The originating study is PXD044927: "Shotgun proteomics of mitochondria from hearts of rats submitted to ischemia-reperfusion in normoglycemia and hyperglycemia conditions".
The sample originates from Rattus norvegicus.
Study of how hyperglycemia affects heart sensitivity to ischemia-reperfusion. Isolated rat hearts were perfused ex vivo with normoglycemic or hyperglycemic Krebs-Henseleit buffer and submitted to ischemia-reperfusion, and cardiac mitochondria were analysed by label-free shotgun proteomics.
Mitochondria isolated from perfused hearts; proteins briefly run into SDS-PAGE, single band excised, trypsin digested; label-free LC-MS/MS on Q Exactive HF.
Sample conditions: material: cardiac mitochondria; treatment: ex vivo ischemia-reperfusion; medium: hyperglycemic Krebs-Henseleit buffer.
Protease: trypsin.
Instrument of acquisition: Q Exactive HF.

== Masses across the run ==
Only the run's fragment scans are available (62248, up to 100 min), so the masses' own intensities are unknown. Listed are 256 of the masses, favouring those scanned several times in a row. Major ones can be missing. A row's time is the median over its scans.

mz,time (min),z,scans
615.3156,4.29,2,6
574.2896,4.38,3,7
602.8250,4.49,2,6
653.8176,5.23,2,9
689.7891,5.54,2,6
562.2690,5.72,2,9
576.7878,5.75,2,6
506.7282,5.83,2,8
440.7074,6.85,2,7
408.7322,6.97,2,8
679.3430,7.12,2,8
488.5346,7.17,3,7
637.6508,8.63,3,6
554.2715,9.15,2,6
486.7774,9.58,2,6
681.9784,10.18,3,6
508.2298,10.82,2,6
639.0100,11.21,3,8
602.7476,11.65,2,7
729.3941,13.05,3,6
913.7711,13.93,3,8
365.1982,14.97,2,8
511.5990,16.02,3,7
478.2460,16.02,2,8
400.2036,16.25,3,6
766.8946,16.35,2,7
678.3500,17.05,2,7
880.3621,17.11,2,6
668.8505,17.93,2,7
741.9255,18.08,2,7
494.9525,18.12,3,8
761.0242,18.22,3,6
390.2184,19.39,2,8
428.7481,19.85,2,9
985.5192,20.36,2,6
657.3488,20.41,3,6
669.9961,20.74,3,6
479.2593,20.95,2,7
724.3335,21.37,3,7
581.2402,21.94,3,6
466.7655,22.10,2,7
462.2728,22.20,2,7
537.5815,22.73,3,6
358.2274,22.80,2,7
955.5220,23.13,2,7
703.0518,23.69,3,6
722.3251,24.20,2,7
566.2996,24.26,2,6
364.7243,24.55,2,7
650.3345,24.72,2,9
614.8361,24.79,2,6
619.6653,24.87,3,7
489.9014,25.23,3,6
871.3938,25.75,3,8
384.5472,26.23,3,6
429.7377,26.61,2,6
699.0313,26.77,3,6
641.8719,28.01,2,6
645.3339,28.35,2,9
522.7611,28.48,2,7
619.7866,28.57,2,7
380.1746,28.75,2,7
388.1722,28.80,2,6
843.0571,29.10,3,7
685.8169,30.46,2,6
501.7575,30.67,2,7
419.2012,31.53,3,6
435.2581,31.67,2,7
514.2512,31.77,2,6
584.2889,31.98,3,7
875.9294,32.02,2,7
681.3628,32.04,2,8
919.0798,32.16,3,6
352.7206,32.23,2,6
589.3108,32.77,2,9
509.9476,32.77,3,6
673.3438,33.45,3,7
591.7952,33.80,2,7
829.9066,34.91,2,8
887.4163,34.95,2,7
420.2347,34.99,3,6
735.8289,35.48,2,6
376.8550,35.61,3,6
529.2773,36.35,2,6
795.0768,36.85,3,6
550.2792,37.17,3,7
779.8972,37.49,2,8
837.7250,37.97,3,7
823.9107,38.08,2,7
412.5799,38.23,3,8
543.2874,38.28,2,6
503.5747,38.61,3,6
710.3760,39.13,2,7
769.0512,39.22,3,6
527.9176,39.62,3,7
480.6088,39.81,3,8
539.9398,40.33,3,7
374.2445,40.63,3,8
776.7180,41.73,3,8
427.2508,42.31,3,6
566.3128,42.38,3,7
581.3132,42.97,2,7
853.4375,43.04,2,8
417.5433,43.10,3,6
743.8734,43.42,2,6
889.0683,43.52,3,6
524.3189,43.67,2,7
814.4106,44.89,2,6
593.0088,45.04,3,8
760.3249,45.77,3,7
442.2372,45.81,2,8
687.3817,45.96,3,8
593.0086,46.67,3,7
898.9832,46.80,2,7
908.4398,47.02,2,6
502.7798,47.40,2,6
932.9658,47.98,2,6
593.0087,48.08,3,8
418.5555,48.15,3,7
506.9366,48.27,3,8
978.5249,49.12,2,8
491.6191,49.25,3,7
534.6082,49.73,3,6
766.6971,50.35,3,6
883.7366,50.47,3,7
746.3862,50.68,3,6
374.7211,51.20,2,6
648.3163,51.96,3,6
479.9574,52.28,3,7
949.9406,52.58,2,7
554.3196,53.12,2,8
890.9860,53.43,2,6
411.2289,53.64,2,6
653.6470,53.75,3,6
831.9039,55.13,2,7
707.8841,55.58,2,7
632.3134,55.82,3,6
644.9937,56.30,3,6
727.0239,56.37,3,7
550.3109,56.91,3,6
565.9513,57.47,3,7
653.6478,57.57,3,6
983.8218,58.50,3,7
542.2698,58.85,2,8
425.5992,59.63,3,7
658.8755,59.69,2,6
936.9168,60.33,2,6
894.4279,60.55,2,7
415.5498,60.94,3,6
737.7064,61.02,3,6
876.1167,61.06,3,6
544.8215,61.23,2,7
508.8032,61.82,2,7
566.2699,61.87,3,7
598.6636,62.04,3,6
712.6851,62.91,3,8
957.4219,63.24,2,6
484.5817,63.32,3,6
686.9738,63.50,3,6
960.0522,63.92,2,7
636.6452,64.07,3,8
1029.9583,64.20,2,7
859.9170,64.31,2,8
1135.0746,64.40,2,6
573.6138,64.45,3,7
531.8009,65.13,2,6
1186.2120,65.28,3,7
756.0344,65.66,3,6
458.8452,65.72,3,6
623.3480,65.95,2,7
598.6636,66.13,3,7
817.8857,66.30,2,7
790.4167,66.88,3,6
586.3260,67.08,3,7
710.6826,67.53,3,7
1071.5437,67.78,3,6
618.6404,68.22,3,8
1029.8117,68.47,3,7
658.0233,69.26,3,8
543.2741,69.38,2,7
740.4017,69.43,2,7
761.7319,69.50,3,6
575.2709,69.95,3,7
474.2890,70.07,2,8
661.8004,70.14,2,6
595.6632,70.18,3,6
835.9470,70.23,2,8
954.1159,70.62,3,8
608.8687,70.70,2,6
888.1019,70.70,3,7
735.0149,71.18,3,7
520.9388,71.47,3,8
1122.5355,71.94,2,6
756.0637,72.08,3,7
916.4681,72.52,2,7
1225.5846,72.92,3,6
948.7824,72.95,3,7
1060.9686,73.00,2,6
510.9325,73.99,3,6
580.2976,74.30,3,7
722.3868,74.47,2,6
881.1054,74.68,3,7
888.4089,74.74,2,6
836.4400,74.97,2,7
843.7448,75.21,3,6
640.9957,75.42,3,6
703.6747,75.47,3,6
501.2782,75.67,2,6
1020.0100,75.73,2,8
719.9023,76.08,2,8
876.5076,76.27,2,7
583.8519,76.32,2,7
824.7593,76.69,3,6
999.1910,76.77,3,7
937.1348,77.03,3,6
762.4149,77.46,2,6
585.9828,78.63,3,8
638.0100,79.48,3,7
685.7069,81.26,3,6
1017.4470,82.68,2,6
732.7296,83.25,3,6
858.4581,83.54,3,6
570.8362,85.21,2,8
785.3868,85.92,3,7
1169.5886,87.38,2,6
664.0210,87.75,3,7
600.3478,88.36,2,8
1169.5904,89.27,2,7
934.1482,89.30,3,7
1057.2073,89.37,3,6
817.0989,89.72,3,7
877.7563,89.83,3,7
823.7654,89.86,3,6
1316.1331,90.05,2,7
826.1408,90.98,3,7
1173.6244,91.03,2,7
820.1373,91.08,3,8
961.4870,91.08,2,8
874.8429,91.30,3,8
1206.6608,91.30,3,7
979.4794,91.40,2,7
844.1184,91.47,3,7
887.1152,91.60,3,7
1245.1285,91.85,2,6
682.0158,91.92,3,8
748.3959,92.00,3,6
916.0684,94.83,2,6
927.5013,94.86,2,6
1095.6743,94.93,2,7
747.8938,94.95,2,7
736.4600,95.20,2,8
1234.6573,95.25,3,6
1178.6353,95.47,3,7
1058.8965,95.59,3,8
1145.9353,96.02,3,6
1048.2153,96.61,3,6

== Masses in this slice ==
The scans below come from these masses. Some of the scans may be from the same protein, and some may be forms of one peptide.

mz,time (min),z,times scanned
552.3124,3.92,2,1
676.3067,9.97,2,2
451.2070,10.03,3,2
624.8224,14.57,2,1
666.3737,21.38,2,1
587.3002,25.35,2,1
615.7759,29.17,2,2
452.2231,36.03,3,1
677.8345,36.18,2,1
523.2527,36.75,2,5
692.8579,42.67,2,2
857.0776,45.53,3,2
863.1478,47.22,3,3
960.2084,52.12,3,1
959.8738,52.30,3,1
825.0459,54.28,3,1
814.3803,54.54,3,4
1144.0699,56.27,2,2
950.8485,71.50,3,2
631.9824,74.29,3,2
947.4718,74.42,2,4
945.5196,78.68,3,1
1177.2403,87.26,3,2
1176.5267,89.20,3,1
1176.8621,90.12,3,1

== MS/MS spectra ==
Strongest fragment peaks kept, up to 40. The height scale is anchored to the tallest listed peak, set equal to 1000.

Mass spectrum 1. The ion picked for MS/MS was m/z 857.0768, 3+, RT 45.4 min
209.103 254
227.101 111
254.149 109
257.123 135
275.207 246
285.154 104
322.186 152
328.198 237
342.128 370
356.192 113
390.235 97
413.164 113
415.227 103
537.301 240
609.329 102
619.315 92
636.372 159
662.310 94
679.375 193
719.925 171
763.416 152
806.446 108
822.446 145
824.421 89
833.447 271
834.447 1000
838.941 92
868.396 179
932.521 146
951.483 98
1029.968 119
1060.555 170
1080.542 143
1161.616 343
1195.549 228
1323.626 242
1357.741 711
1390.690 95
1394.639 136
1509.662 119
Peak labels: 227.101 int PE | 275.207 y2 | 342.128 int PED | 390.235 y3 | 413.164 int APED | 415.227 b5 | 537.301 y4 | 609.329 b7 | 636.372 y5 | 662.310 y11^2+ | 763.416 b9 | 806.446 a10 | 822.446 y6 | 834.447 b10 | 868.396 y15^2+ | 951.483 y7 | 1060.555 b12 | 1080.542 y8 | 1195.549 y9 | 1323.626 y11 | 1394.639 y12 | 1509.662 y13
Leading candidate: KASAGPPPGAPEDAGADEEWVFDKK [99%]
Protein: Myosin-binding protein C, cardiac-type (Mybpc3, P56741)

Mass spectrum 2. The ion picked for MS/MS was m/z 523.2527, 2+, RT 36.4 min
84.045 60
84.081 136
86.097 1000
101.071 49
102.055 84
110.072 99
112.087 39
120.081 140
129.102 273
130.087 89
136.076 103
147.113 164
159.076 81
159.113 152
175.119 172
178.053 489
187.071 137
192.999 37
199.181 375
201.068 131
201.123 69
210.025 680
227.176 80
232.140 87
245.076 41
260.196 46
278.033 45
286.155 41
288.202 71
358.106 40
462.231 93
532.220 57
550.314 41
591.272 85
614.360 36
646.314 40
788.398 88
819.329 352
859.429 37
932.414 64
Peak labels: 84.045 immonium E-H2O | 86.097 immonium L/I | 102.055 immonium E | 112.087 immonium R-NH3 | 175.119 y1 | 199.181 a2 | 227.176 b2 | 232.140 y2 | 462.231 y4 | 591.272 y5 | 819.329 y6 | 932.414 y7
Leading candidate: LLC[Nethylmaleimide]ETEGR [99%]
Protein: Myosin-binding protein C, cardiac-type (Mybpc3, P56741)

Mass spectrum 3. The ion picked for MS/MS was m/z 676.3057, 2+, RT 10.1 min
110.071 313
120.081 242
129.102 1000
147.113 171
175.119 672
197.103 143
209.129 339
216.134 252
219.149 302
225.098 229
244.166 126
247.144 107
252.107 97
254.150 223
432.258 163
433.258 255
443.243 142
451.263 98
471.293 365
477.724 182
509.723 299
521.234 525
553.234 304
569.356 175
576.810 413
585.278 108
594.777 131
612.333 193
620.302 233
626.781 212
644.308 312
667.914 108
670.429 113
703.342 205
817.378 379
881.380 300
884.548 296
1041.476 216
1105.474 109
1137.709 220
Peak labels: 110.071 immonium H | 120.081 immonium F | 175.119 y1 | 219.149 a2 | 247.144 b2 | 477.724 y9-CH4SO^2+ | 509.723 y9^2+ | 521.234 y5 | 553.234 y10^2+ | 585.278 b5 | 594.777 y11-CH4SO^2+ | 620.302 y6 | 626.781 y11^2+ | 644.308 prec-CH4SO^2+ | 703.342 y7-CH4SO | 817.378 y8-CH4SO | 881.380 y8 | 1041.476 y10-CH4SO | 1105.474 y10
Leading candidate: VFSHNM[Oxidation]VGSSDR [99%]
Protein: Myosin-binding protein C, cardiac-type (Mybpc3, P56741)

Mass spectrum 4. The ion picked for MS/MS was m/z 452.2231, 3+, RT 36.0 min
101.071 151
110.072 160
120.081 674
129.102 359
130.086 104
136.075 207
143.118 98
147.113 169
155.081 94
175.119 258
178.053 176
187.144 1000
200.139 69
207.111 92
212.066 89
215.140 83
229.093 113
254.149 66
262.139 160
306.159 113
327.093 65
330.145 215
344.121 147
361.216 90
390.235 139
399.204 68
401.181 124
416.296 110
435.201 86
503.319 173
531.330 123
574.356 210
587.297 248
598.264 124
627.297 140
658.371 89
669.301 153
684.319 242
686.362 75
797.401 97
Peak labels: 136.075 immonium Y | 175.119 y1 | 306.159 y2 | 435.201 y3 | 587.297 b5 | 598.264 y4 | 658.371 a6 | 669.301 y5 | 686.362 b6
Leading candidate: RMIEGVAYEMR [99%]
Protein: Myosin-binding protein C, cardiac-type (Mybpc3, P56741)

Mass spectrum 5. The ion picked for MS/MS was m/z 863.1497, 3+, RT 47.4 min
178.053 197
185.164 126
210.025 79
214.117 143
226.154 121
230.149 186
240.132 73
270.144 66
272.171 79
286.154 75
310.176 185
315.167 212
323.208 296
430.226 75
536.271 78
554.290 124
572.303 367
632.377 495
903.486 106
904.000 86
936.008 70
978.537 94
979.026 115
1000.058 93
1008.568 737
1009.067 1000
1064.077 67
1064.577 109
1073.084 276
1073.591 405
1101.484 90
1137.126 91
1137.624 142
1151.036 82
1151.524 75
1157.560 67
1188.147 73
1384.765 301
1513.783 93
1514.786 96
Peak labels: 214.117 b3 | 226.154 int PK | 230.149 int TK | 310.176 y2 | 315.167 b4 | 323.208 int PPK | 430.226 int ATKE | 554.290 b6-H2O | 572.303 b6 | 632.377 y5 | 903.486 y15^2+ | 978.537 b18^2+ | 1000.058 y17-NH3^2+ | 1008.568 y17^2+ | 1009.067 y17^2+ iso1 | 1064.077 y18-H2O^2+ | 1064.577 y18-NH3^2+ | 1073.084 y18^2+ | 1073.591 y18^2+ iso1 | 1137.126 y19^2+ | 1137.624 y19^2+ iso1
Leading candidate: AAATKEPIFIPRPGITYEPPKYK [90%]
Protein: Myosin-binding protein C, cardiac-type (Mybpc3, P56741)

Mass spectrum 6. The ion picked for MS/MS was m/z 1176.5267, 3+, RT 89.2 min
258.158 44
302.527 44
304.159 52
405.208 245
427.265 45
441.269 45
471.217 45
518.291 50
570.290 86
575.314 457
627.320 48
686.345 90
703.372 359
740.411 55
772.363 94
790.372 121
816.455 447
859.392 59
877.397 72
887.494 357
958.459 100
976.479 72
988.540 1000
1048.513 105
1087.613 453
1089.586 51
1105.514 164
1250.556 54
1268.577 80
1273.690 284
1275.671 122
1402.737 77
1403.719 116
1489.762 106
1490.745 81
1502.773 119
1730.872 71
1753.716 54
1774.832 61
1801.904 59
Peak labels: 304.159 y2 | 405.208 y3 | 518.291 y4 | 570.290 b7 | 575.314 y5 | 686.345 y6-NH3 | 703.372 y6 | 772.363 b9-H2O | 790.372 b9 | 816.455 y7 | 859.392 b10-H2O | 877.397 b10 | 887.494 y8 | 958.459 b11-H2O | 976.479 b11 | 988.540 y9 | 1087.613 y10 | 1105.514 b12 | 1250.556 b13-H2O | 1268.577 b13 | 1273.690 y11 | 1402.737 y12 | 1489.762 y13 | 1753.716 b16 | 1774.832 y15
Leading candidate: VGAGGLDGYSVEYC[Nethylmaleimide]QEGC[Nethylmaleimide]SEWVTALQGLTER [99%]
Protein: Myosin-binding protein C, cardiac-type (Mybpc3, P56741)

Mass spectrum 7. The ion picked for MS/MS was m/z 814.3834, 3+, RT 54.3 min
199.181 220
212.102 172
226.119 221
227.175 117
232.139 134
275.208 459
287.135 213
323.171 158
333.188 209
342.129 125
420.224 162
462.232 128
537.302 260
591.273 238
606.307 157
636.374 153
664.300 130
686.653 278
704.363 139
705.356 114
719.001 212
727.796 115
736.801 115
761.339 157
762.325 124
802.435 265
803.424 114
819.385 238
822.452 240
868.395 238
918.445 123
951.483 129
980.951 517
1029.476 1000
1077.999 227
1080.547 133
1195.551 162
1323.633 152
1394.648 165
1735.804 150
Relative to scan 1, the neutral mass is about 128.08 Da lighter. Recurring here: scan 1's y5, y6, y7, y8, y9, y11, y12 and y15^2+.
Peak labels: 212.102 b3-H2O | 226.119 int AGP | 275.208 y2 | 287.135 b4 | 323.171 int AGPP | 342.129 int PED | 420.224 int PPPGA | 537.302 y4 | 636.374 y5 | 822.452 y6 | 868.395 y15^2+ | 951.483 y7 | 980.951 y18^2+ | 1029.476 y19^2+ | 1077.999 y20^2+ | 1080.547 y8 | 1195.551 y9 | 1323.633 y11 | 1394.648 y12 | 1735.804 y15
Leading candidate: ASAGPPPGAPEDAGADEEWVFDKK [99%]
Protein: Myosin-binding protein C, cardiac-type (Mybpc3, P56741)

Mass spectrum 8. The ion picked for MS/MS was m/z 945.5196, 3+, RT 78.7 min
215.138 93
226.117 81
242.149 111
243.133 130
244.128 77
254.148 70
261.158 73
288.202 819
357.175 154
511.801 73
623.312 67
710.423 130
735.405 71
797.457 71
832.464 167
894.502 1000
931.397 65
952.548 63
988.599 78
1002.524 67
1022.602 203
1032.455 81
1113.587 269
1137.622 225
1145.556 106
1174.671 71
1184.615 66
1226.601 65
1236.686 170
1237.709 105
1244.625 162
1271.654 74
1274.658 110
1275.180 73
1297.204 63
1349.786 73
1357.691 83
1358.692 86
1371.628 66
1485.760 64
Peak labels: 215.138 a2 | 242.149 int LQ | 243.133 b2 | 244.128 int DK | 288.202 y2 | 357.175 b3 | 511.801 y9^2+ | 710.423 y6 | 797.457 y7 | 894.502 y8 | 952.548 y17^2+ | 1022.602 y9 | 1032.455 b9 | 1137.622 y10 | 1145.556 b10 | 1226.601 b11-H2O | 1236.686 y11 | 1244.625 b11 | 1349.786 y12 | 1357.691 b12 | 1358.692 b12 iso1 | 1485.760 b13
Leading candidate: IENMEDKATLVLQIVDKPSPPLDIR [99%]
Protein: Myosin-binding protein C, cardiac-type (Mybpc3, P56741)

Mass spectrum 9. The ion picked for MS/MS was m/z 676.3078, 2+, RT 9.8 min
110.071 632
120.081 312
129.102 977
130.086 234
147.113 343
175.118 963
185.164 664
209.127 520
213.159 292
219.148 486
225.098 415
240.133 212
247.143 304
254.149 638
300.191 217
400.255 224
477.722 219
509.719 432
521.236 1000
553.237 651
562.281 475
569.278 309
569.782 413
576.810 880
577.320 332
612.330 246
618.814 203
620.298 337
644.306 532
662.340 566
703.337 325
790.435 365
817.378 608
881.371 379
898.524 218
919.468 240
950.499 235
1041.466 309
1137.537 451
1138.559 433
Same precursor as scan 3 and at about the same time. Shared peaks include that scan's b2, y1, y6, y8, y9^2+ and y10^2+.
Peak labels: 110.071 immonium H | 120.081 immonium F | 175.118 y1 | 219.148 a2 | 247.143 b2 | 477.722 y9-CH4SO^2+ | 509.719 y9^2+ | 521.236 y10-CH4SO^2+ | 553.237 y10^2+ | 620.298 y6 | 644.306 prec-CH4SO^2+ | 703.337 y7-CH4SO | 817.378 y8-CH4SO | 881.371 y8 | 1041.466 y10-CH4SO
Leading candidate: VFSHNM[Oxidation]VGSSDR [99%]
Protein: Myosin-binding protein C, cardiac-type (Mybpc3, P56741)

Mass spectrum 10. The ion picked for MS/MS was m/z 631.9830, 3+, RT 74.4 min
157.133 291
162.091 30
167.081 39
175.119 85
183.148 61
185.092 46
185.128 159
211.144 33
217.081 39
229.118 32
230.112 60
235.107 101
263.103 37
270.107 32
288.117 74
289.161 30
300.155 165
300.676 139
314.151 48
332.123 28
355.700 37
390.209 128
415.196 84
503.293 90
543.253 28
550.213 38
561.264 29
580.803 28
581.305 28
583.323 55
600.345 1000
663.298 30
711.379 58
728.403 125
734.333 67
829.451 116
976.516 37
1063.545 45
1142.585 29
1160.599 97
Peak labels: 157.133 a2 | 167.081 int PS-H2O | 175.119 y1 | 183.148 int PL-CO | 185.092 int PS | 185.128 b2 | 211.144 int PL | 217.081 int SE | 229.118 int LD | 230.112 int TQ | 235.107 int FS | 263.103 int DF | 270.107 int SEA-H2O | 288.117 int SEA | 289.161 y2 | 300.155 b3 | 300.676 y5^2+ | 355.700 y6-H2O^2+ | 390.209 y3 | 503.293 y4 | 561.264 int PSFTQ | 580.803 y10^2+ | 581.305 y10^2+ iso1 | 583.323 y5-NH3 | 600.345 y5 | 663.298 b6 | 711.379 y6-NH3 | 728.403 y6 | 734.333 b7 | 829.451 y7 | 976.516 y8 | 1063.545 y9 | 1142.585 y10-H2O | 1160.599 y10
Leading candidate: ALDFSEAPSFTQPLTNR [99%]
Protein: Myosin-binding protein C, cardiac-type (Mybpc3, P56741)

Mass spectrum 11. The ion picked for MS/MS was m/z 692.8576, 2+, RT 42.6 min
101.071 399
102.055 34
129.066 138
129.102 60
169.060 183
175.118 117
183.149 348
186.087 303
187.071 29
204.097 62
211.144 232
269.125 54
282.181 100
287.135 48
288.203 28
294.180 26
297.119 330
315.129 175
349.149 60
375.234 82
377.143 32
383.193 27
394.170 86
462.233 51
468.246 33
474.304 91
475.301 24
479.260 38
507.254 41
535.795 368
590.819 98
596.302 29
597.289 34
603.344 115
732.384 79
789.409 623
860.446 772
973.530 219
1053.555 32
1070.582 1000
Peak labels: 101.071 immonium Q | 102.055 a1 | 129.066 int AG | 169.060 b2-H2O | 175.118 y1 | 183.149 int PL-CO | 186.087 int GQ | 187.071 b2 | 211.144 int PL | 282.181 int PLA | 287.135 a3 | 288.203 y2 | 297.119 b3-H2O | 315.129 b3 | 375.234 y3 | 394.170 b4-H2O | 468.246 int PLAGE | 474.304 y4 | 507.254 b5-H2O | 535.795 y10^2+ | 590.819 y11-H2O^2+ | 596.302 b6 | 597.289 int PLAGEE | 603.344 y5 | 732.384 y6 | 789.409 y7 | 860.446 y8 | 973.530 y9 | 1053.555 y10-NH3 | 1070.582 y10
Leading candidate: EGQPLAGEEVSIR [99%]
Protein: Myosin-binding protein C, cardiac-type (Mybpc3, P56741)

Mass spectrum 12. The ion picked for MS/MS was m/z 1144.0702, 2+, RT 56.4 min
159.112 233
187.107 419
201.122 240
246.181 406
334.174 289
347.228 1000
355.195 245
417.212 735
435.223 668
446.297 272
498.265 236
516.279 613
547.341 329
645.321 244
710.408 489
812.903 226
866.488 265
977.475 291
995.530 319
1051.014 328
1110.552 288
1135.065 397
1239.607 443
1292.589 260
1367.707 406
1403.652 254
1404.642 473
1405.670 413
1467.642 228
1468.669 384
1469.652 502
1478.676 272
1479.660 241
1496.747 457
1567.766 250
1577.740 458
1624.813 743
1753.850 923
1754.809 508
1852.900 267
Peak labels: 159.112 a2 | 187.107 b2 | 201.122 int TV | 246.181 y2 | 334.174 b3 | 347.228 y3 | 417.212 b4-H2O | 435.223 b4 | 446.297 y4 | 516.279 b5-H2O | 547.341 y5 | 645.321 b6-H2O | 710.408 y6 | 812.903 y15^2+ | 866.488 y8 | 977.475 y18^2+ | 995.530 y9 | 1051.014 y19^2+ | 1110.552 y10 | 1135.065 prec-H2O^2+ | 1239.607 y11 | 1292.589 b12 | 1367.707 y12 | 1403.652 b13-H2O | 1404.642 b13-NH3 | 1478.676 b14 | 1496.747 y13 | 1567.766 y14 | 1577.740 b15 | 1624.813 y15 | 1753.850 y16 | 1852.900 y17
Leading candidate: SVFTVEGAEKEDEGVYTVTVK [99%]
Protein: Myosin-binding protein C, cardiac-type (Mybpc3, P56741)

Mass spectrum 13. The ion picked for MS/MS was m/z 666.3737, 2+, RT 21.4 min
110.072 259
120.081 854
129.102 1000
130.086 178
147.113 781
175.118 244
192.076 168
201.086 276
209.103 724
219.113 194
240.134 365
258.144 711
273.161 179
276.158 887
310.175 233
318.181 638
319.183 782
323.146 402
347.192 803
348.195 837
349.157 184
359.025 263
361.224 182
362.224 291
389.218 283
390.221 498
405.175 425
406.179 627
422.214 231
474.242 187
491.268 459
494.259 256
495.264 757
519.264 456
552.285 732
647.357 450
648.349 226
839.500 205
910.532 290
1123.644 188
Peak labels: 110.072 immonium H | 129.102 y1-H2O | 130.086 y1-NH3 | 147.113 y1 | 209.103 b2 | 323.146 b3 | 422.214 b4 | 839.500 y9 | 910.532 y10 | 1123.644 y12
Leading candidate: AHNVAGPGGPIITK [90%]
Protein: Myosin-binding protein C, cardiac-type (Mybpc3, P56741)

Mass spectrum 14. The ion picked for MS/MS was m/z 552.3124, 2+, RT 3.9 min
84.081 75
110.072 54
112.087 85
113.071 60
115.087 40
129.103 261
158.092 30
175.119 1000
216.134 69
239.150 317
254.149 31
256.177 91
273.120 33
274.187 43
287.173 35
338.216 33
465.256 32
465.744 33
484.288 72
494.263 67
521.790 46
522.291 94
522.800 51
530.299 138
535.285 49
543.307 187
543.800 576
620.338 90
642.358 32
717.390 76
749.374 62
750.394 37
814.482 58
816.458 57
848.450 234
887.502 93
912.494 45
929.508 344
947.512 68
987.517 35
Peak labels: 84.081 immonium K-NH3 | 112.087 immonium R-NH3 | 158.092 y1-NH3 | 175.119 y1 | 239.150 b2-NH3 | 256.177 b2 | 273.120 y2-NH3 | 338.216 b3-NH3 | 465.256 b8^2+ | 484.288 b4 | 494.263 y8-NH3^2+ | 543.307 prec-H2O^2+ | 543.800 prec-NH3^2+ | 620.338 y5 | 749.374 y6 | 814.482 b7 | 848.450 y7 | 929.508 b8 | 987.517 y8-NH3
Leading candidate: VRVETTKDR [99%]
Protein: Myosin-binding protein C, cardiac-type (Mybpc3, P56741)

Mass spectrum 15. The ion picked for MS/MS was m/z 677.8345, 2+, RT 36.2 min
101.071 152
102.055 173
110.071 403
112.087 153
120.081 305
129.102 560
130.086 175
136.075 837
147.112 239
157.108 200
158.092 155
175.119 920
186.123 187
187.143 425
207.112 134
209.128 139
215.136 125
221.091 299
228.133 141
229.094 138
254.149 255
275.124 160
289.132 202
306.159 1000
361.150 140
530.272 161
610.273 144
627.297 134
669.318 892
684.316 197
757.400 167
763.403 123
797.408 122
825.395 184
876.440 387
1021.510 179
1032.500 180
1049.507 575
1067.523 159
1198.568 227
Peak labels: 102.055 immonium E | 112.087 immonium R-NH3 | 136.075 immonium Y | 157.108 y1-H2O | 158.092 y1-NH3 | 175.119 y1 | 228.133 int GVA | 289.132 y2-NH3 | 306.159 y2 | 530.272 b4 | 669.318 prec-NH3^2+ | 757.400 b7 | 825.395 y7 | 1021.510 a9 | 1032.500 b9-NH3 | 1049.507 b9 | 1067.523 y9 | 1198.568 y10
Leading candidate: RMIEGVAYEMR [99%]
Protein: Myosin-binding protein C, cardiac-type (Mybpc3, P56741)

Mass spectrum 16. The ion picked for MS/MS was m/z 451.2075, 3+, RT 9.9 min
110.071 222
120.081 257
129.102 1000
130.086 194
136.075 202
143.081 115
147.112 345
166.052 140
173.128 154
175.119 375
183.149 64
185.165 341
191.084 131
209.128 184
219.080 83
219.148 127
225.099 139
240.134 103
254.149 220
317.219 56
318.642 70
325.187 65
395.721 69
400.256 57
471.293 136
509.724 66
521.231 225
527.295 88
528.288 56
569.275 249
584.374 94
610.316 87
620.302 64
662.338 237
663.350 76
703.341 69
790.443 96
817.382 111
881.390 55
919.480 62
The same neutral mass as scan 9, in a different charge state and at about the same time. Shared peaks include scan 9's y1, y6, y8 and y9^2+.
Peak labels: 110.071 immonium H | 120.081 immonium F | 175.119 y1 | 219.148 a2 | 509.724 y9^2+ | 521.231 y5 | 620.302 y6 | 703.341 y7-CH4SO | 817.382 y8-CH4SO | 881.390 y8
Leading candidate: VFSHNM[Oxidation]VGSSDR [90%]
Protein: Myosin-binding protein C, cardiac-type (Mybpc3, P56741)

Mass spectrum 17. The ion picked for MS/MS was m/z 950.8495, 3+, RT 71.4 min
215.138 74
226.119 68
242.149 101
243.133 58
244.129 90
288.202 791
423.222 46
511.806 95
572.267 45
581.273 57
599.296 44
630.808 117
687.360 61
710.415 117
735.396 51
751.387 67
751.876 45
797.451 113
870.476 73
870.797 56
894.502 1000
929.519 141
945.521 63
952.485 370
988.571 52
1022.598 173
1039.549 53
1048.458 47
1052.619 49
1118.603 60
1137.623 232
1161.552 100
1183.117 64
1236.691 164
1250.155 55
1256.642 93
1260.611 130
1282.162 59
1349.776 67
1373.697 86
Compared with scan 8, the neutral mass is about 15.99 Da heavier. The peaks in common include scan 8's y6, y7, y8, y9, y9^2+, y10, y11 and y12. Moved by the same mass: that scan's b9 to 1048.458, b10 to 1161.552, b11 to 1260.611, b12 to 1373.697.
Peak labels: 215.138 a2 | 242.149 int LQ | 243.133 b2 | 244.129 int DK | 288.202 y2 | 423.222 int PPLD | 511.806 y9^2+ | 572.267 b10-H2O^2+ | 581.273 b10^2+ | 630.808 b11^2+ | 710.415 y6 | 751.387 b13^2+ | 797.451 y7 | 894.502 y8 | 929.519 prec-CH4SO^3+ | 1022.598 y9 | 1048.458 b9 | 1137.623 y10 | 1161.552 b10 | 1236.691 y11 | 1260.611 b11 | 1282.162 b23^2+ | 1349.776 y12 | 1373.697 b12
Leading candidate: IENM[Oxidation]EDKATLVLQIVDKPSPPLDIR [99%]
Protein: Myosin-binding protein C, cardiac-type (Mybpc3, P56741)

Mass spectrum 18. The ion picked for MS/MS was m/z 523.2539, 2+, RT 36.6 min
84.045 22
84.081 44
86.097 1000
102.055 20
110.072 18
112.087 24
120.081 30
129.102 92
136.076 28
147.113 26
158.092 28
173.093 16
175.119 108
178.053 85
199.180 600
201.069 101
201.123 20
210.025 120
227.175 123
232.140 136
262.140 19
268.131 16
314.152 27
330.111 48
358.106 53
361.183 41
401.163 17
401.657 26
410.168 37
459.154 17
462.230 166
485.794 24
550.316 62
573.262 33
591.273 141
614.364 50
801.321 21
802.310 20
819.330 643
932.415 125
Same precursor as scan 2 and at about the same time. The peaks in common include scan 2's b2, y1, y2, y4, y5, y6 and y7.
Peak labels: 84.045 immonium E-H2O | 86.097 immonium L/I | 102.055 immonium E | 112.087 immonium R-NH3 | 158.092 y1-NH3 | 175.119 y1 | 199.180 a2 | 227.175 b2 | 232.140 y2 | 330.111 int C[Nethylmaleimide]E-CO | 358.106 int C[Nethylmaleimide]E | 361.183 y3 | 401.163 y6-H2O^2+ | 401.657 y6-NH3^2+ | 410.168 y6^2+ | 459.154 int C[Nethylmaleimide]ET | 462.230 y4 | 573.262 y5-H2O | 591.273 y5 | 801.321 y6-H2O | 802.310 y6-NH3 | 819.330 y6 | 932.415 y7
Leading candidate: LLC[Nethylmaleimide]ETEGR [99%]
Protein: Myosin-binding protein C, cardiac-type (Mybpc3, P56741)

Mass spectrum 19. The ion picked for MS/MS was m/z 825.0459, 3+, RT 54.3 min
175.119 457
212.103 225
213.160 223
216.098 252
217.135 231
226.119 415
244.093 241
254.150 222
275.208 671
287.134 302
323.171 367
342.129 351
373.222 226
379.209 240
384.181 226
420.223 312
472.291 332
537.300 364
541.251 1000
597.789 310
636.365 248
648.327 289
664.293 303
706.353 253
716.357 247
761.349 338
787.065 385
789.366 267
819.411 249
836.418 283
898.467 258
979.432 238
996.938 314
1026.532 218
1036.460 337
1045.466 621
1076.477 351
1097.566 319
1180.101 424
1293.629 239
Peak labels: 212.103 b3-H2O | 216.098 int SAG | 226.119 int AGP | 244.093 int DAG | 275.208 y2 | 287.134 b4 | 323.171 int AGPP | 342.129 int PED | 384.181 b5 | 420.223 int PPPGA | 537.300 y4 | 636.365 y5 | 706.353 b9 | 836.418 y6-H2O | 996.938 y18^2+ | 1036.460 y19-H2O^2+ | 1045.466 y19^2+
Leading candidate: ASAGPPPGAPEDAGADEEW[Dioxidation]VFDKK [35%]
Protein: Myosin-binding protein C, cardiac-type (Mybpc3, P56741), if the peptide is right

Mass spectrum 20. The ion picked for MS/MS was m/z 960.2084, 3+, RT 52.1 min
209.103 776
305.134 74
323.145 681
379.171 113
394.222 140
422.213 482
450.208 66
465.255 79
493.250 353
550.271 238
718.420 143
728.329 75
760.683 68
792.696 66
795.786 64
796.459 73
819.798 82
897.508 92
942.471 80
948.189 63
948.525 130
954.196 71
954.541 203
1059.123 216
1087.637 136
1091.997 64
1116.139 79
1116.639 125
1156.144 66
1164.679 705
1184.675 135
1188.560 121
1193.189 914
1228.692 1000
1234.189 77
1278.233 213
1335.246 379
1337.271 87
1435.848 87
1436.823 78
Peak labels: 209.103 b2 | 305.134 b3-H2O | 323.145 b3 | 394.222 a4 | 422.213 b4 | 465.255 a5 | 493.250 b5 | 550.271 b6 | 718.420 y12^2+ | 897.508 y15^2+ | 954.196 prec-NH3^3+ | 1059.123 y18^2+ | 1087.637 y19^2+ | 1116.139 y20^2+ | 1116.639 y20^2+ iso1 | 1156.144 y21-NH3^2+ | 1164.679 y21^2+ | 1184.675 y22-NH3^2+ | 1193.189 y22^2+ | 1228.692 y23^2+ | 1278.233 y24^2+ | 1335.246 y25^2+ | 1435.848 y12
Leading candidate: AHNVAGPGGPIITKEPVTVQEILQRPR as its M+1 isotope [90%]
Protein: Myosin-binding protein C, cardiac-type (Mybpc3, P56741)

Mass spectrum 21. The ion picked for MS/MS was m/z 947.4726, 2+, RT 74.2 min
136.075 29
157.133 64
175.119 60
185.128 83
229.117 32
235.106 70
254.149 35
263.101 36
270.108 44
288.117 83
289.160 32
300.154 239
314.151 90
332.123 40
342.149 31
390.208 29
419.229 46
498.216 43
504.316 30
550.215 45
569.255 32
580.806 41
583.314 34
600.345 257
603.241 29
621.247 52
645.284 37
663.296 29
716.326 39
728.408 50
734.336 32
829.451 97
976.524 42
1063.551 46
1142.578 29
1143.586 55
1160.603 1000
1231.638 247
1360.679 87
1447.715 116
Same neutral mass as scan 10, at another charge and at about the same time. Recurring here: scan 10's y3, y5, y6, y7, y8, y9, y10 and y10^2+.
Peak labels: 157.133 a2 | 175.119 y1 | 185.128 b2 | 229.117 int LD | 235.106 int FS | 263.101 int DF | 270.108 int SEA-H2O | 288.117 int SEA | 289.160 y2 | 300.154 b3 | 390.208 y3 | 580.806 y10^2+ | 583.314 y5-NH3 | 600.345 y5 | 645.284 b6-H2O | 663.296 b6 | 716.326 b7-H2O | 728.408 y6 | 734.336 b7 | 829.451 y7 | 976.524 y8 | 1063.551 y9 | 1143.586 y10-NH3 | 1160.603 y10 | 1231.638 y11 | 1360.679 y12 | 1447.715 y13
Leading candidate: ALDFSEAPSFTQPLTNR [99%]
Protein: Myosin-binding protein C, cardiac-type (Mybpc3, P56741)

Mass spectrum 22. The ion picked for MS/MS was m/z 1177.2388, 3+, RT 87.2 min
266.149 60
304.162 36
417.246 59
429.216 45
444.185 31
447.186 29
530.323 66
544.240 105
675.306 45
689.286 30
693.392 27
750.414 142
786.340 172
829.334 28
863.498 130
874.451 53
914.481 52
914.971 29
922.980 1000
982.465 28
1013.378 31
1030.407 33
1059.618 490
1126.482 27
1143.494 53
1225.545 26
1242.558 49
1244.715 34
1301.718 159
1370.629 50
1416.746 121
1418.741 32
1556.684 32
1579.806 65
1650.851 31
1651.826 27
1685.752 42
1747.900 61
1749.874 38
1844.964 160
Peak labels: 266.149 int PPA | 304.162 y2 | 417.246 y3 | 429.216 int PPAY | 444.185 int QWE | 447.186 int PAYD | 530.323 y4 | 544.240 int PPAYD | 693.392 y5 | 750.414 y6 | 863.498 y7 | 874.451 y16^2+ | 914.481 y17-NH3^2+ | 922.980 y17^2+ | 1013.378 b9-NH3 | 1030.407 b9 | 1059.618 y9 | 1126.482 b10-NH3 | 1143.494 b10 | 1225.545 b11-NH3 | 1242.558 b11 | 1244.715 y11 | 1301.718 y12 | 1370.629 b12 | 1416.746 y13 | 1556.684 b13 | 1579.806 y14 | 1650.851 y15 | 1685.752 b14 | 1747.900 y16 | 1844.964 y17
Leading candidate: ISNVGEDSC[Nethylmaleimide]IVQWEPPAYDGGQPVLGYILER [99%]
Protein: Myosin-binding protein C, cardiac-type (Mybpc3, P56741)

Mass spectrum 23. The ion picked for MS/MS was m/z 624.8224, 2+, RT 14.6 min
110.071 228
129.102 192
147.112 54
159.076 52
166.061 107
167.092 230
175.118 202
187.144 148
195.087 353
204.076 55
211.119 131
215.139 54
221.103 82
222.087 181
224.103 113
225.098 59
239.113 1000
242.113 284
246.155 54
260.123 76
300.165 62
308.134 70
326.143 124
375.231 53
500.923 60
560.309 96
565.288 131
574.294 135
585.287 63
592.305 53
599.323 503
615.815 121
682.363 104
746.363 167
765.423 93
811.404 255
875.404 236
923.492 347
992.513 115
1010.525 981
Peak labels: 110.071 immonium H | 175.118 y1 | 211.119 a2 | 221.103 b2-H2O | 225.098 int HS | 239.113 b2 | 308.134 b3-H2O | 326.143 b3 | 375.231 y3 | 565.288 y10-H2O^2+ | 574.294 y10^2+ | 615.815 prec-H2O^2+ | 765.423 y6 | 923.492 y8 | 992.513 y9-H2O | 1010.525 y9
Leading candidate: THSGTYQVTVR [99%]
Protein: Myosin-binding protein C, cardiac-type (Mybpc3, P56741)
Further peaks fit a co-eluting peptide: ASTIEM[Oxidation]PQQAR, charge 2, m/z 624.30; its peaks: 159.076 b2 | 246.155 y2 | 260.123 b3 | 599.323 y5 | 746.363 y6 | 875.404 y7

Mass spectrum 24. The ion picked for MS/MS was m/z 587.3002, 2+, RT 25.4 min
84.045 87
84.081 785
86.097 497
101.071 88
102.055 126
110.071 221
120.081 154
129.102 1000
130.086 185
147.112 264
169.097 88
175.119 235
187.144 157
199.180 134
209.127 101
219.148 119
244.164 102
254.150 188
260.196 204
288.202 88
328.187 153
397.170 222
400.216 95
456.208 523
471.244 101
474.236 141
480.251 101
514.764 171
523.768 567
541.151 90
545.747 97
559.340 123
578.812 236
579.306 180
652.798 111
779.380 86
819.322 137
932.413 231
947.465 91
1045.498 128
Against scan 18, this peptide measures about 128.09 Da heavier. The peaks in common include that scan's y1, y6 and y7.
Peak labels: 84.045 immonium E-H2O | 84.081 immonium K-NH3 | 86.097 immonium L/I | 102.055 immonium E | 175.119 y1 | 819.322 y6 | 932.413 y7 | 1045.498 y8
Leading candidate: KLLC[Nethylmaleimide]ETEGR [90%]
Protein: Myosin-binding protein C, cardiac-type (Mybpc3, P56741)

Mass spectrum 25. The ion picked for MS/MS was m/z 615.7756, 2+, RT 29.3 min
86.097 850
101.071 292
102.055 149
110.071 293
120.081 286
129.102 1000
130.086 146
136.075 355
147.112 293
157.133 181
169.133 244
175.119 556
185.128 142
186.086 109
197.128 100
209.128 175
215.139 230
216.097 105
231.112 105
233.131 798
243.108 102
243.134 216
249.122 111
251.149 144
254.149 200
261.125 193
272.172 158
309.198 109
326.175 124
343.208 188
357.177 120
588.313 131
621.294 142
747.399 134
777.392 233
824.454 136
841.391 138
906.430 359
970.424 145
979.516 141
Peak labels: 86.097 immonium L/I | 102.055 immonium E | 136.075 immonium Y | 175.119 y1 | 197.128 b2-CH4SO | 233.131 a2 | 261.125 b2 | 357.177 int EGVA | 777.392 y7-CH4SO | 841.391 y7 | 906.430 y8-CH4SO | 970.424 y8
Leading candidate: M[Oxidation]IEGVAYEM[Oxidation]R [90%]
Protein: Myosin-binding protein C, cardiac-type (Mybpc3, P56741)

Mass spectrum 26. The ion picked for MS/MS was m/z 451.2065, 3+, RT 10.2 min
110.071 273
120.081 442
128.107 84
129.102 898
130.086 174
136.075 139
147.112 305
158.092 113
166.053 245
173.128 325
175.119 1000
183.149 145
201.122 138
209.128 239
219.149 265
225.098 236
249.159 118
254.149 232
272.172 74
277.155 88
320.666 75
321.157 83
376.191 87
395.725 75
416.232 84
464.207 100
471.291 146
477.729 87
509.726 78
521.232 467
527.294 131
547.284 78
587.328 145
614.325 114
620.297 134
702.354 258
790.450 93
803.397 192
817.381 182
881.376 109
The same neutral mass as scan 3, at another charge and at about the same time. Recurring here: scan 3's y1, y5, y6, y8 and y9^2+.
Peak labels: 110.071 immonium H | 120.081 immonium F | 158.092 y1-NH3 | 175.119 y1 | 219.149 a2 | 464.207 y4 | 509.726 y9^2+ | 521.232 y5 | 620.297 y6 | 817.381 y8-CH4SO | 881.376 y8
Leading candidate: VFSHNM[Oxidation]VGSSDR [99%]
Protein: Myosin-binding protein C, cardiac-type (Mybpc3, P56741)

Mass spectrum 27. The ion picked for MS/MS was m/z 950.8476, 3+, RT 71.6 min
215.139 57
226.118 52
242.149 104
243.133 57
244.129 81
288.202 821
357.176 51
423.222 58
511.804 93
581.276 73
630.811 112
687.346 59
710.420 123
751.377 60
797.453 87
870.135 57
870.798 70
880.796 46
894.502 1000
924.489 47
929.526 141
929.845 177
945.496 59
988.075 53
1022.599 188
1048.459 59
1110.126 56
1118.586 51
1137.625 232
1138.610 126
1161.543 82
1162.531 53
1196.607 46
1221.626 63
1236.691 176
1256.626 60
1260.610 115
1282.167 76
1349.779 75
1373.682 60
Same precursor as scan 17 and at about the same time. Recurring here: scan 17's y6, y7, y8, y9, y9^2+, y10, y11 and y12.
Peak labels: 215.139 a2 | 242.149 int LQ | 243.133 b2 | 244.129 int DK | 288.202 y2 | 357.176 b3 | 423.222 int PPLD | 511.804 y9^2+ | 581.276 b10^2+ | 630.811 b11^2+ | 687.346 b12^2+ | 710.420 y6 | 751.377 b13^2+ | 797.453 y7 | 870.135 y23^3+ | 894.502 y8 | 988.075 y18^2+ | 1022.599 y9 | 1048.459 b9 | 1137.625 y10 | 1161.543 b10 | 1196.607 b11-CH4SO | 1236.691 y11 | 1260.610 b11 | 1282.167 b23^2+ | 1349.779 y12 | 1373.682 b12
Leading candidate: IENM[Oxidation]EDKATLVLQIVDKPSPPLDIR [99%]
Protein: Myosin-binding protein C, cardiac-type (Mybpc3, P56741)

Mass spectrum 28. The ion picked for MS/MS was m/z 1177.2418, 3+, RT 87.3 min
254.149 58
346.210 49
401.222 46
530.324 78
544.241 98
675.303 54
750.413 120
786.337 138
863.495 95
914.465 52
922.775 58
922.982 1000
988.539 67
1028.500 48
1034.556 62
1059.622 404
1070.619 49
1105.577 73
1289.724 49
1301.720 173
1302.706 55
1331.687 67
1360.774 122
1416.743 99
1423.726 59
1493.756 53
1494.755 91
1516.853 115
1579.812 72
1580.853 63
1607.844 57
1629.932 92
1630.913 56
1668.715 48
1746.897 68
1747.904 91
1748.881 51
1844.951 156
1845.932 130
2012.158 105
Same precursor as scan 22 and at about the same time. Recurring here: scan 22's y7, y9, y12, y13, y14, y16, y17 and y17^2+.
Peak labels: 530.324 y4 | 544.241 int PPAYD | 750.413 y6 | 863.495 y7 | 914.465 y17-NH3^2+ | 922.982 y17^2+ | 1059.622 y9 | 1301.720 y12 | 1416.743 y13 | 1579.812 y14 | 1668.715 b14-NH3 | 1747.904 y16 | 1844.951 y17
Leading candidate: ISNVGEDSC[Nethylmaleimide]IVQWEPPAYDGGQPVLGYILER [90%]
Protein: Myosin-binding protein C, cardiac-type (Mybpc3, P56741)

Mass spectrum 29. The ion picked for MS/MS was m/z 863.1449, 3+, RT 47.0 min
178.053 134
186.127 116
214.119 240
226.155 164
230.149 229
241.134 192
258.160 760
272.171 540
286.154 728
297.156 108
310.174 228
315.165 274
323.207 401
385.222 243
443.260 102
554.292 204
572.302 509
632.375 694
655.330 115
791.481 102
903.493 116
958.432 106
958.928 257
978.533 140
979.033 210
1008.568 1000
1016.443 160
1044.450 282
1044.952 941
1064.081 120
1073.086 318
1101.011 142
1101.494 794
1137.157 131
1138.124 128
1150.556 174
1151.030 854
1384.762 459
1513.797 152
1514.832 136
Same precursor as scan 5 and at about the same time. Recurring here: scan 5's b4, b6, b18^2+, y2, y5, y15^2+, y17^2+ and y18^2+.
Peak labels: 186.127 a3 | 214.119 b3 | 297.156 b4-H2O | 310.174 y2 | 315.165 b4 | 323.207 int PPK | 443.260 b5 | 554.292 b6-H2O | 572.302 b6 | 632.375 y5 | 903.493 y15^2+ | 978.533 b18^2+ | 979.033 b18^2+ iso1 | 1008.568 y17^2+ | 1064.081 y18-H2O^2+ | 1073.086 y18^2+
Leading candidate: AAATKEPIFIPRPGITYEPPKYK [90%]
Protein: Myosin-binding protein C, cardiac-type (Mybpc3, P56741)

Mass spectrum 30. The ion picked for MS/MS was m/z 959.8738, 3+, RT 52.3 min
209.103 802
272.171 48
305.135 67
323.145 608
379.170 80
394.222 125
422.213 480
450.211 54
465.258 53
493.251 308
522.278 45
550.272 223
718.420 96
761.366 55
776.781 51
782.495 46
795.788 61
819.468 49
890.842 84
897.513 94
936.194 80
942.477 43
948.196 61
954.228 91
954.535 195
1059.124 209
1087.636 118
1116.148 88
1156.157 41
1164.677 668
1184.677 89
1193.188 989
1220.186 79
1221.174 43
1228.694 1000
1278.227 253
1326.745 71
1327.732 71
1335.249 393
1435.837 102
Against scan 13, this peptide measures about 1545.87 Da heavier. Shared peaks include scan 13's b2, b3 and b4.
Peak labels: 209.103 b2 | 272.171 y2 | 305.135 b3-H2O | 323.145 b3 | 422.213 b4 | 465.258 a5 | 493.251 b5 | 522.278 a6 | 550.272 b6 | 718.420 y12^2+ | 761.366 b9 | 782.495 y6 | 897.513 y15^2+ | 936.194 y26^3+ | 1059.124 y18^2+ | 1087.636 y19^2+ | 1116.148 y20^2+ | 1156.157 y21-NH3^2+ | 1164.677 y21^2+ | 1184.677 y22-NH3^2+ | 1193.188 y22^2+ | 1220.186 y23-NH3^2+ | 1228.694 y23^2+ | 1278.227 y24^2+ | 1326.745 y25-NH3^2+ | 1335.249 y25^2+ | 1435.837 y12
Leading candidate: AHNVAGPGGPIITKEPVTVQEILQRPR [90%]
Protein: Myosin-binding protein C, cardiac-type (Mybpc3, P56741)

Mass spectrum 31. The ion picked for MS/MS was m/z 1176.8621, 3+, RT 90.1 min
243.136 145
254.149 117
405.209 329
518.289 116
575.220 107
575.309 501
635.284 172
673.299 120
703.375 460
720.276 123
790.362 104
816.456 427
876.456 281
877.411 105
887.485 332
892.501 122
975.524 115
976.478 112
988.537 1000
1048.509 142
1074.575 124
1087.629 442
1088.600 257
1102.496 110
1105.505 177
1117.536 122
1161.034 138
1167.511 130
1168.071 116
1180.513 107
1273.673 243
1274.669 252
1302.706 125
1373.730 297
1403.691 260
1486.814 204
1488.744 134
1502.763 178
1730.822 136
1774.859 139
Peak labels: 405.209 y3 | 518.289 y4 | 575.309 y5 | 703.375 y6 | 790.362 b9 | 816.456 y7 | 877.411 b10 | 887.485 y8 | 976.478 b11 | 988.537 y9 | 1087.629 y10 | 1105.505 b12 | 1273.673 y11 | 1274.669 y11 iso1 | 1774.859 y15
Leading candidate: VGAGGLDGYSVEYC[Nethylmaleimide]QEGC[Nethylmaleimide]SEWVTALQGLTER as its M+1 isotope [85%]
Protein: Myosin-binding protein C, cardiac-type (Mybpc3, P56741)

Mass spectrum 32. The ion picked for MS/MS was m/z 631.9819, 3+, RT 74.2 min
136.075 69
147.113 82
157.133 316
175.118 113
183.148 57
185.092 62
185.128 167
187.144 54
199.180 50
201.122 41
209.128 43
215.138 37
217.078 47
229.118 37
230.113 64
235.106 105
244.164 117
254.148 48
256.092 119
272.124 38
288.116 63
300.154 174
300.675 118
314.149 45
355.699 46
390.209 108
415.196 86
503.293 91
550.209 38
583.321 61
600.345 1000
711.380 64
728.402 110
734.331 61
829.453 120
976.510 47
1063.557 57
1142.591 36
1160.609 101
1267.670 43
Same precursor as scan 10 and at about the same time. Shared peaks include that scan's y4, y5, y5^2+, y6, y7, y8, y9 and y10.
Peak labels: 157.133 a2 | 175.118 y1 | 185.092 int PS | 185.128 b2 | 187.144 int LT-CO | 201.122 int LD-CO | 215.138 int LT | 229.118 int LD | 230.113 int TQ | 235.106 int FS | 288.116 int SEA | 300.154 b3 | 300.675 y5^2+ | 355.699 y6-H2O^2+ | 390.209 y3 | 503.293 y4 | 583.321 y5-NH3 | 600.345 y5 | 711.380 y6-NH3 | 728.402 y6 | 734.331 b7 | 829.453 y7 | 976.510 y8 | 1063.557 y9 | 1142.591 y10-H2O | 1160.609 y10
Leading candidate: ALDFSEAPSFTQPLTNR [99%]
Protein: Myosin-binding protein C, cardiac-type (Mybpc3, P56741)

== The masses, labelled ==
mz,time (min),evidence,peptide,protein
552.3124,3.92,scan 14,VRVETTKDR,Mybpc3
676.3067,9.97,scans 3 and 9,VFSHNM[Oxidation]VGSSDR,Mybpc3
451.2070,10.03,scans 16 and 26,VFSHNM[Oxidation]VGSSDR,Mybpc3
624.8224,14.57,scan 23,THSGTYQVTVR,Mybpc3
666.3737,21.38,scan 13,AHNVAGPGGPIITK,Mybpc3
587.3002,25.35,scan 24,KLLC[Nethylmaleimide]ETEGR,Mybpc3
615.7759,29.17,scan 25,M[Oxidation]IEGVAYEM[Oxidation]R,Mybpc3
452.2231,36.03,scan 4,RMIEGVAYEMR,Mybpc3
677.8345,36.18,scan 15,RMIEGVAYEMR,Mybpc3
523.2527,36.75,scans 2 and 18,LLC[Nethylmaleimide]ETEGR,Mybpc3
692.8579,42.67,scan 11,EGQPLAGEEVSIR,Mybpc3
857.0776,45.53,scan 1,KASAGPPPGAPEDAGADEEWVFDKK,Mybpc3
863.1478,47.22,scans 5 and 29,AAATKEPIFIPRPGITYEPPKYK,Mybpc3
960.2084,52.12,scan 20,AHNVAGPGGPIITKEPVTVQEILQRPR as its M+1 isotope,Mybpc3
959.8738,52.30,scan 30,AHNVAGPGGPIITKEPVTVQEILQRPR,Mybpc3
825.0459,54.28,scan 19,ASAGPPPGAPEDAGADEEW[Dioxidation]VFDKK (only a guess),"Mybpc3, if the peptide is right"
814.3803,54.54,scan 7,ASAGPPPGAPEDAGADEEWVFDKK,Mybpc3
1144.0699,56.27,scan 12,SVFTVEGAEKEDEGVYTVTVK,Mybpc3
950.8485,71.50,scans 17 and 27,IENM[Oxidation]EDKATLVLQIVDKPSPPLDIR,Mybpc3
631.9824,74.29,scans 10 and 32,ALDFSEAPSFTQPLTNR,Mybpc3
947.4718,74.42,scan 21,ALDFSEAPSFTQPLTNR,Mybpc3
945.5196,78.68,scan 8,IENMEDKATLVLQIVDKPSPPLDIR,Mybpc3
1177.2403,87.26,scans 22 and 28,ISNVGEDSC[Nethylmaleimide]IVQWEPPAYDGGQPVLGYILER,Mybpc3
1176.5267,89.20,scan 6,VGAGGLDGYSVEYC[Nethylmaleimide]QEGC[Nethylmaleimide]SEWVTALQGLTER,Mybpc3
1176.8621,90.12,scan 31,VGAGGLDGYSVEYC[Nethylmaleimide]QEGC[Nethylmaleimide]SEWVTALQGLTER as its M+1 isotope,Mybpc3

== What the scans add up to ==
- Scans 1, 2, 3, 4, 5, 6, 7, 8, 9, 10, 11, 12, 13, 14, 15, 16, 17, 18, 20, 21, 22, 23, 24, 25, 26, 27, 28, 29, 30, 31 and 32: 18 peptides of Myosin-binding protein C, cardiac-type (Mybpc3, P56741). These scans cover residues 692-754, 780-810, 835-845, 896-926, 946-972, 1010-1022, 1038-1073 and 1139-1190 of its 1274 residues. Scan 19 may belong here too.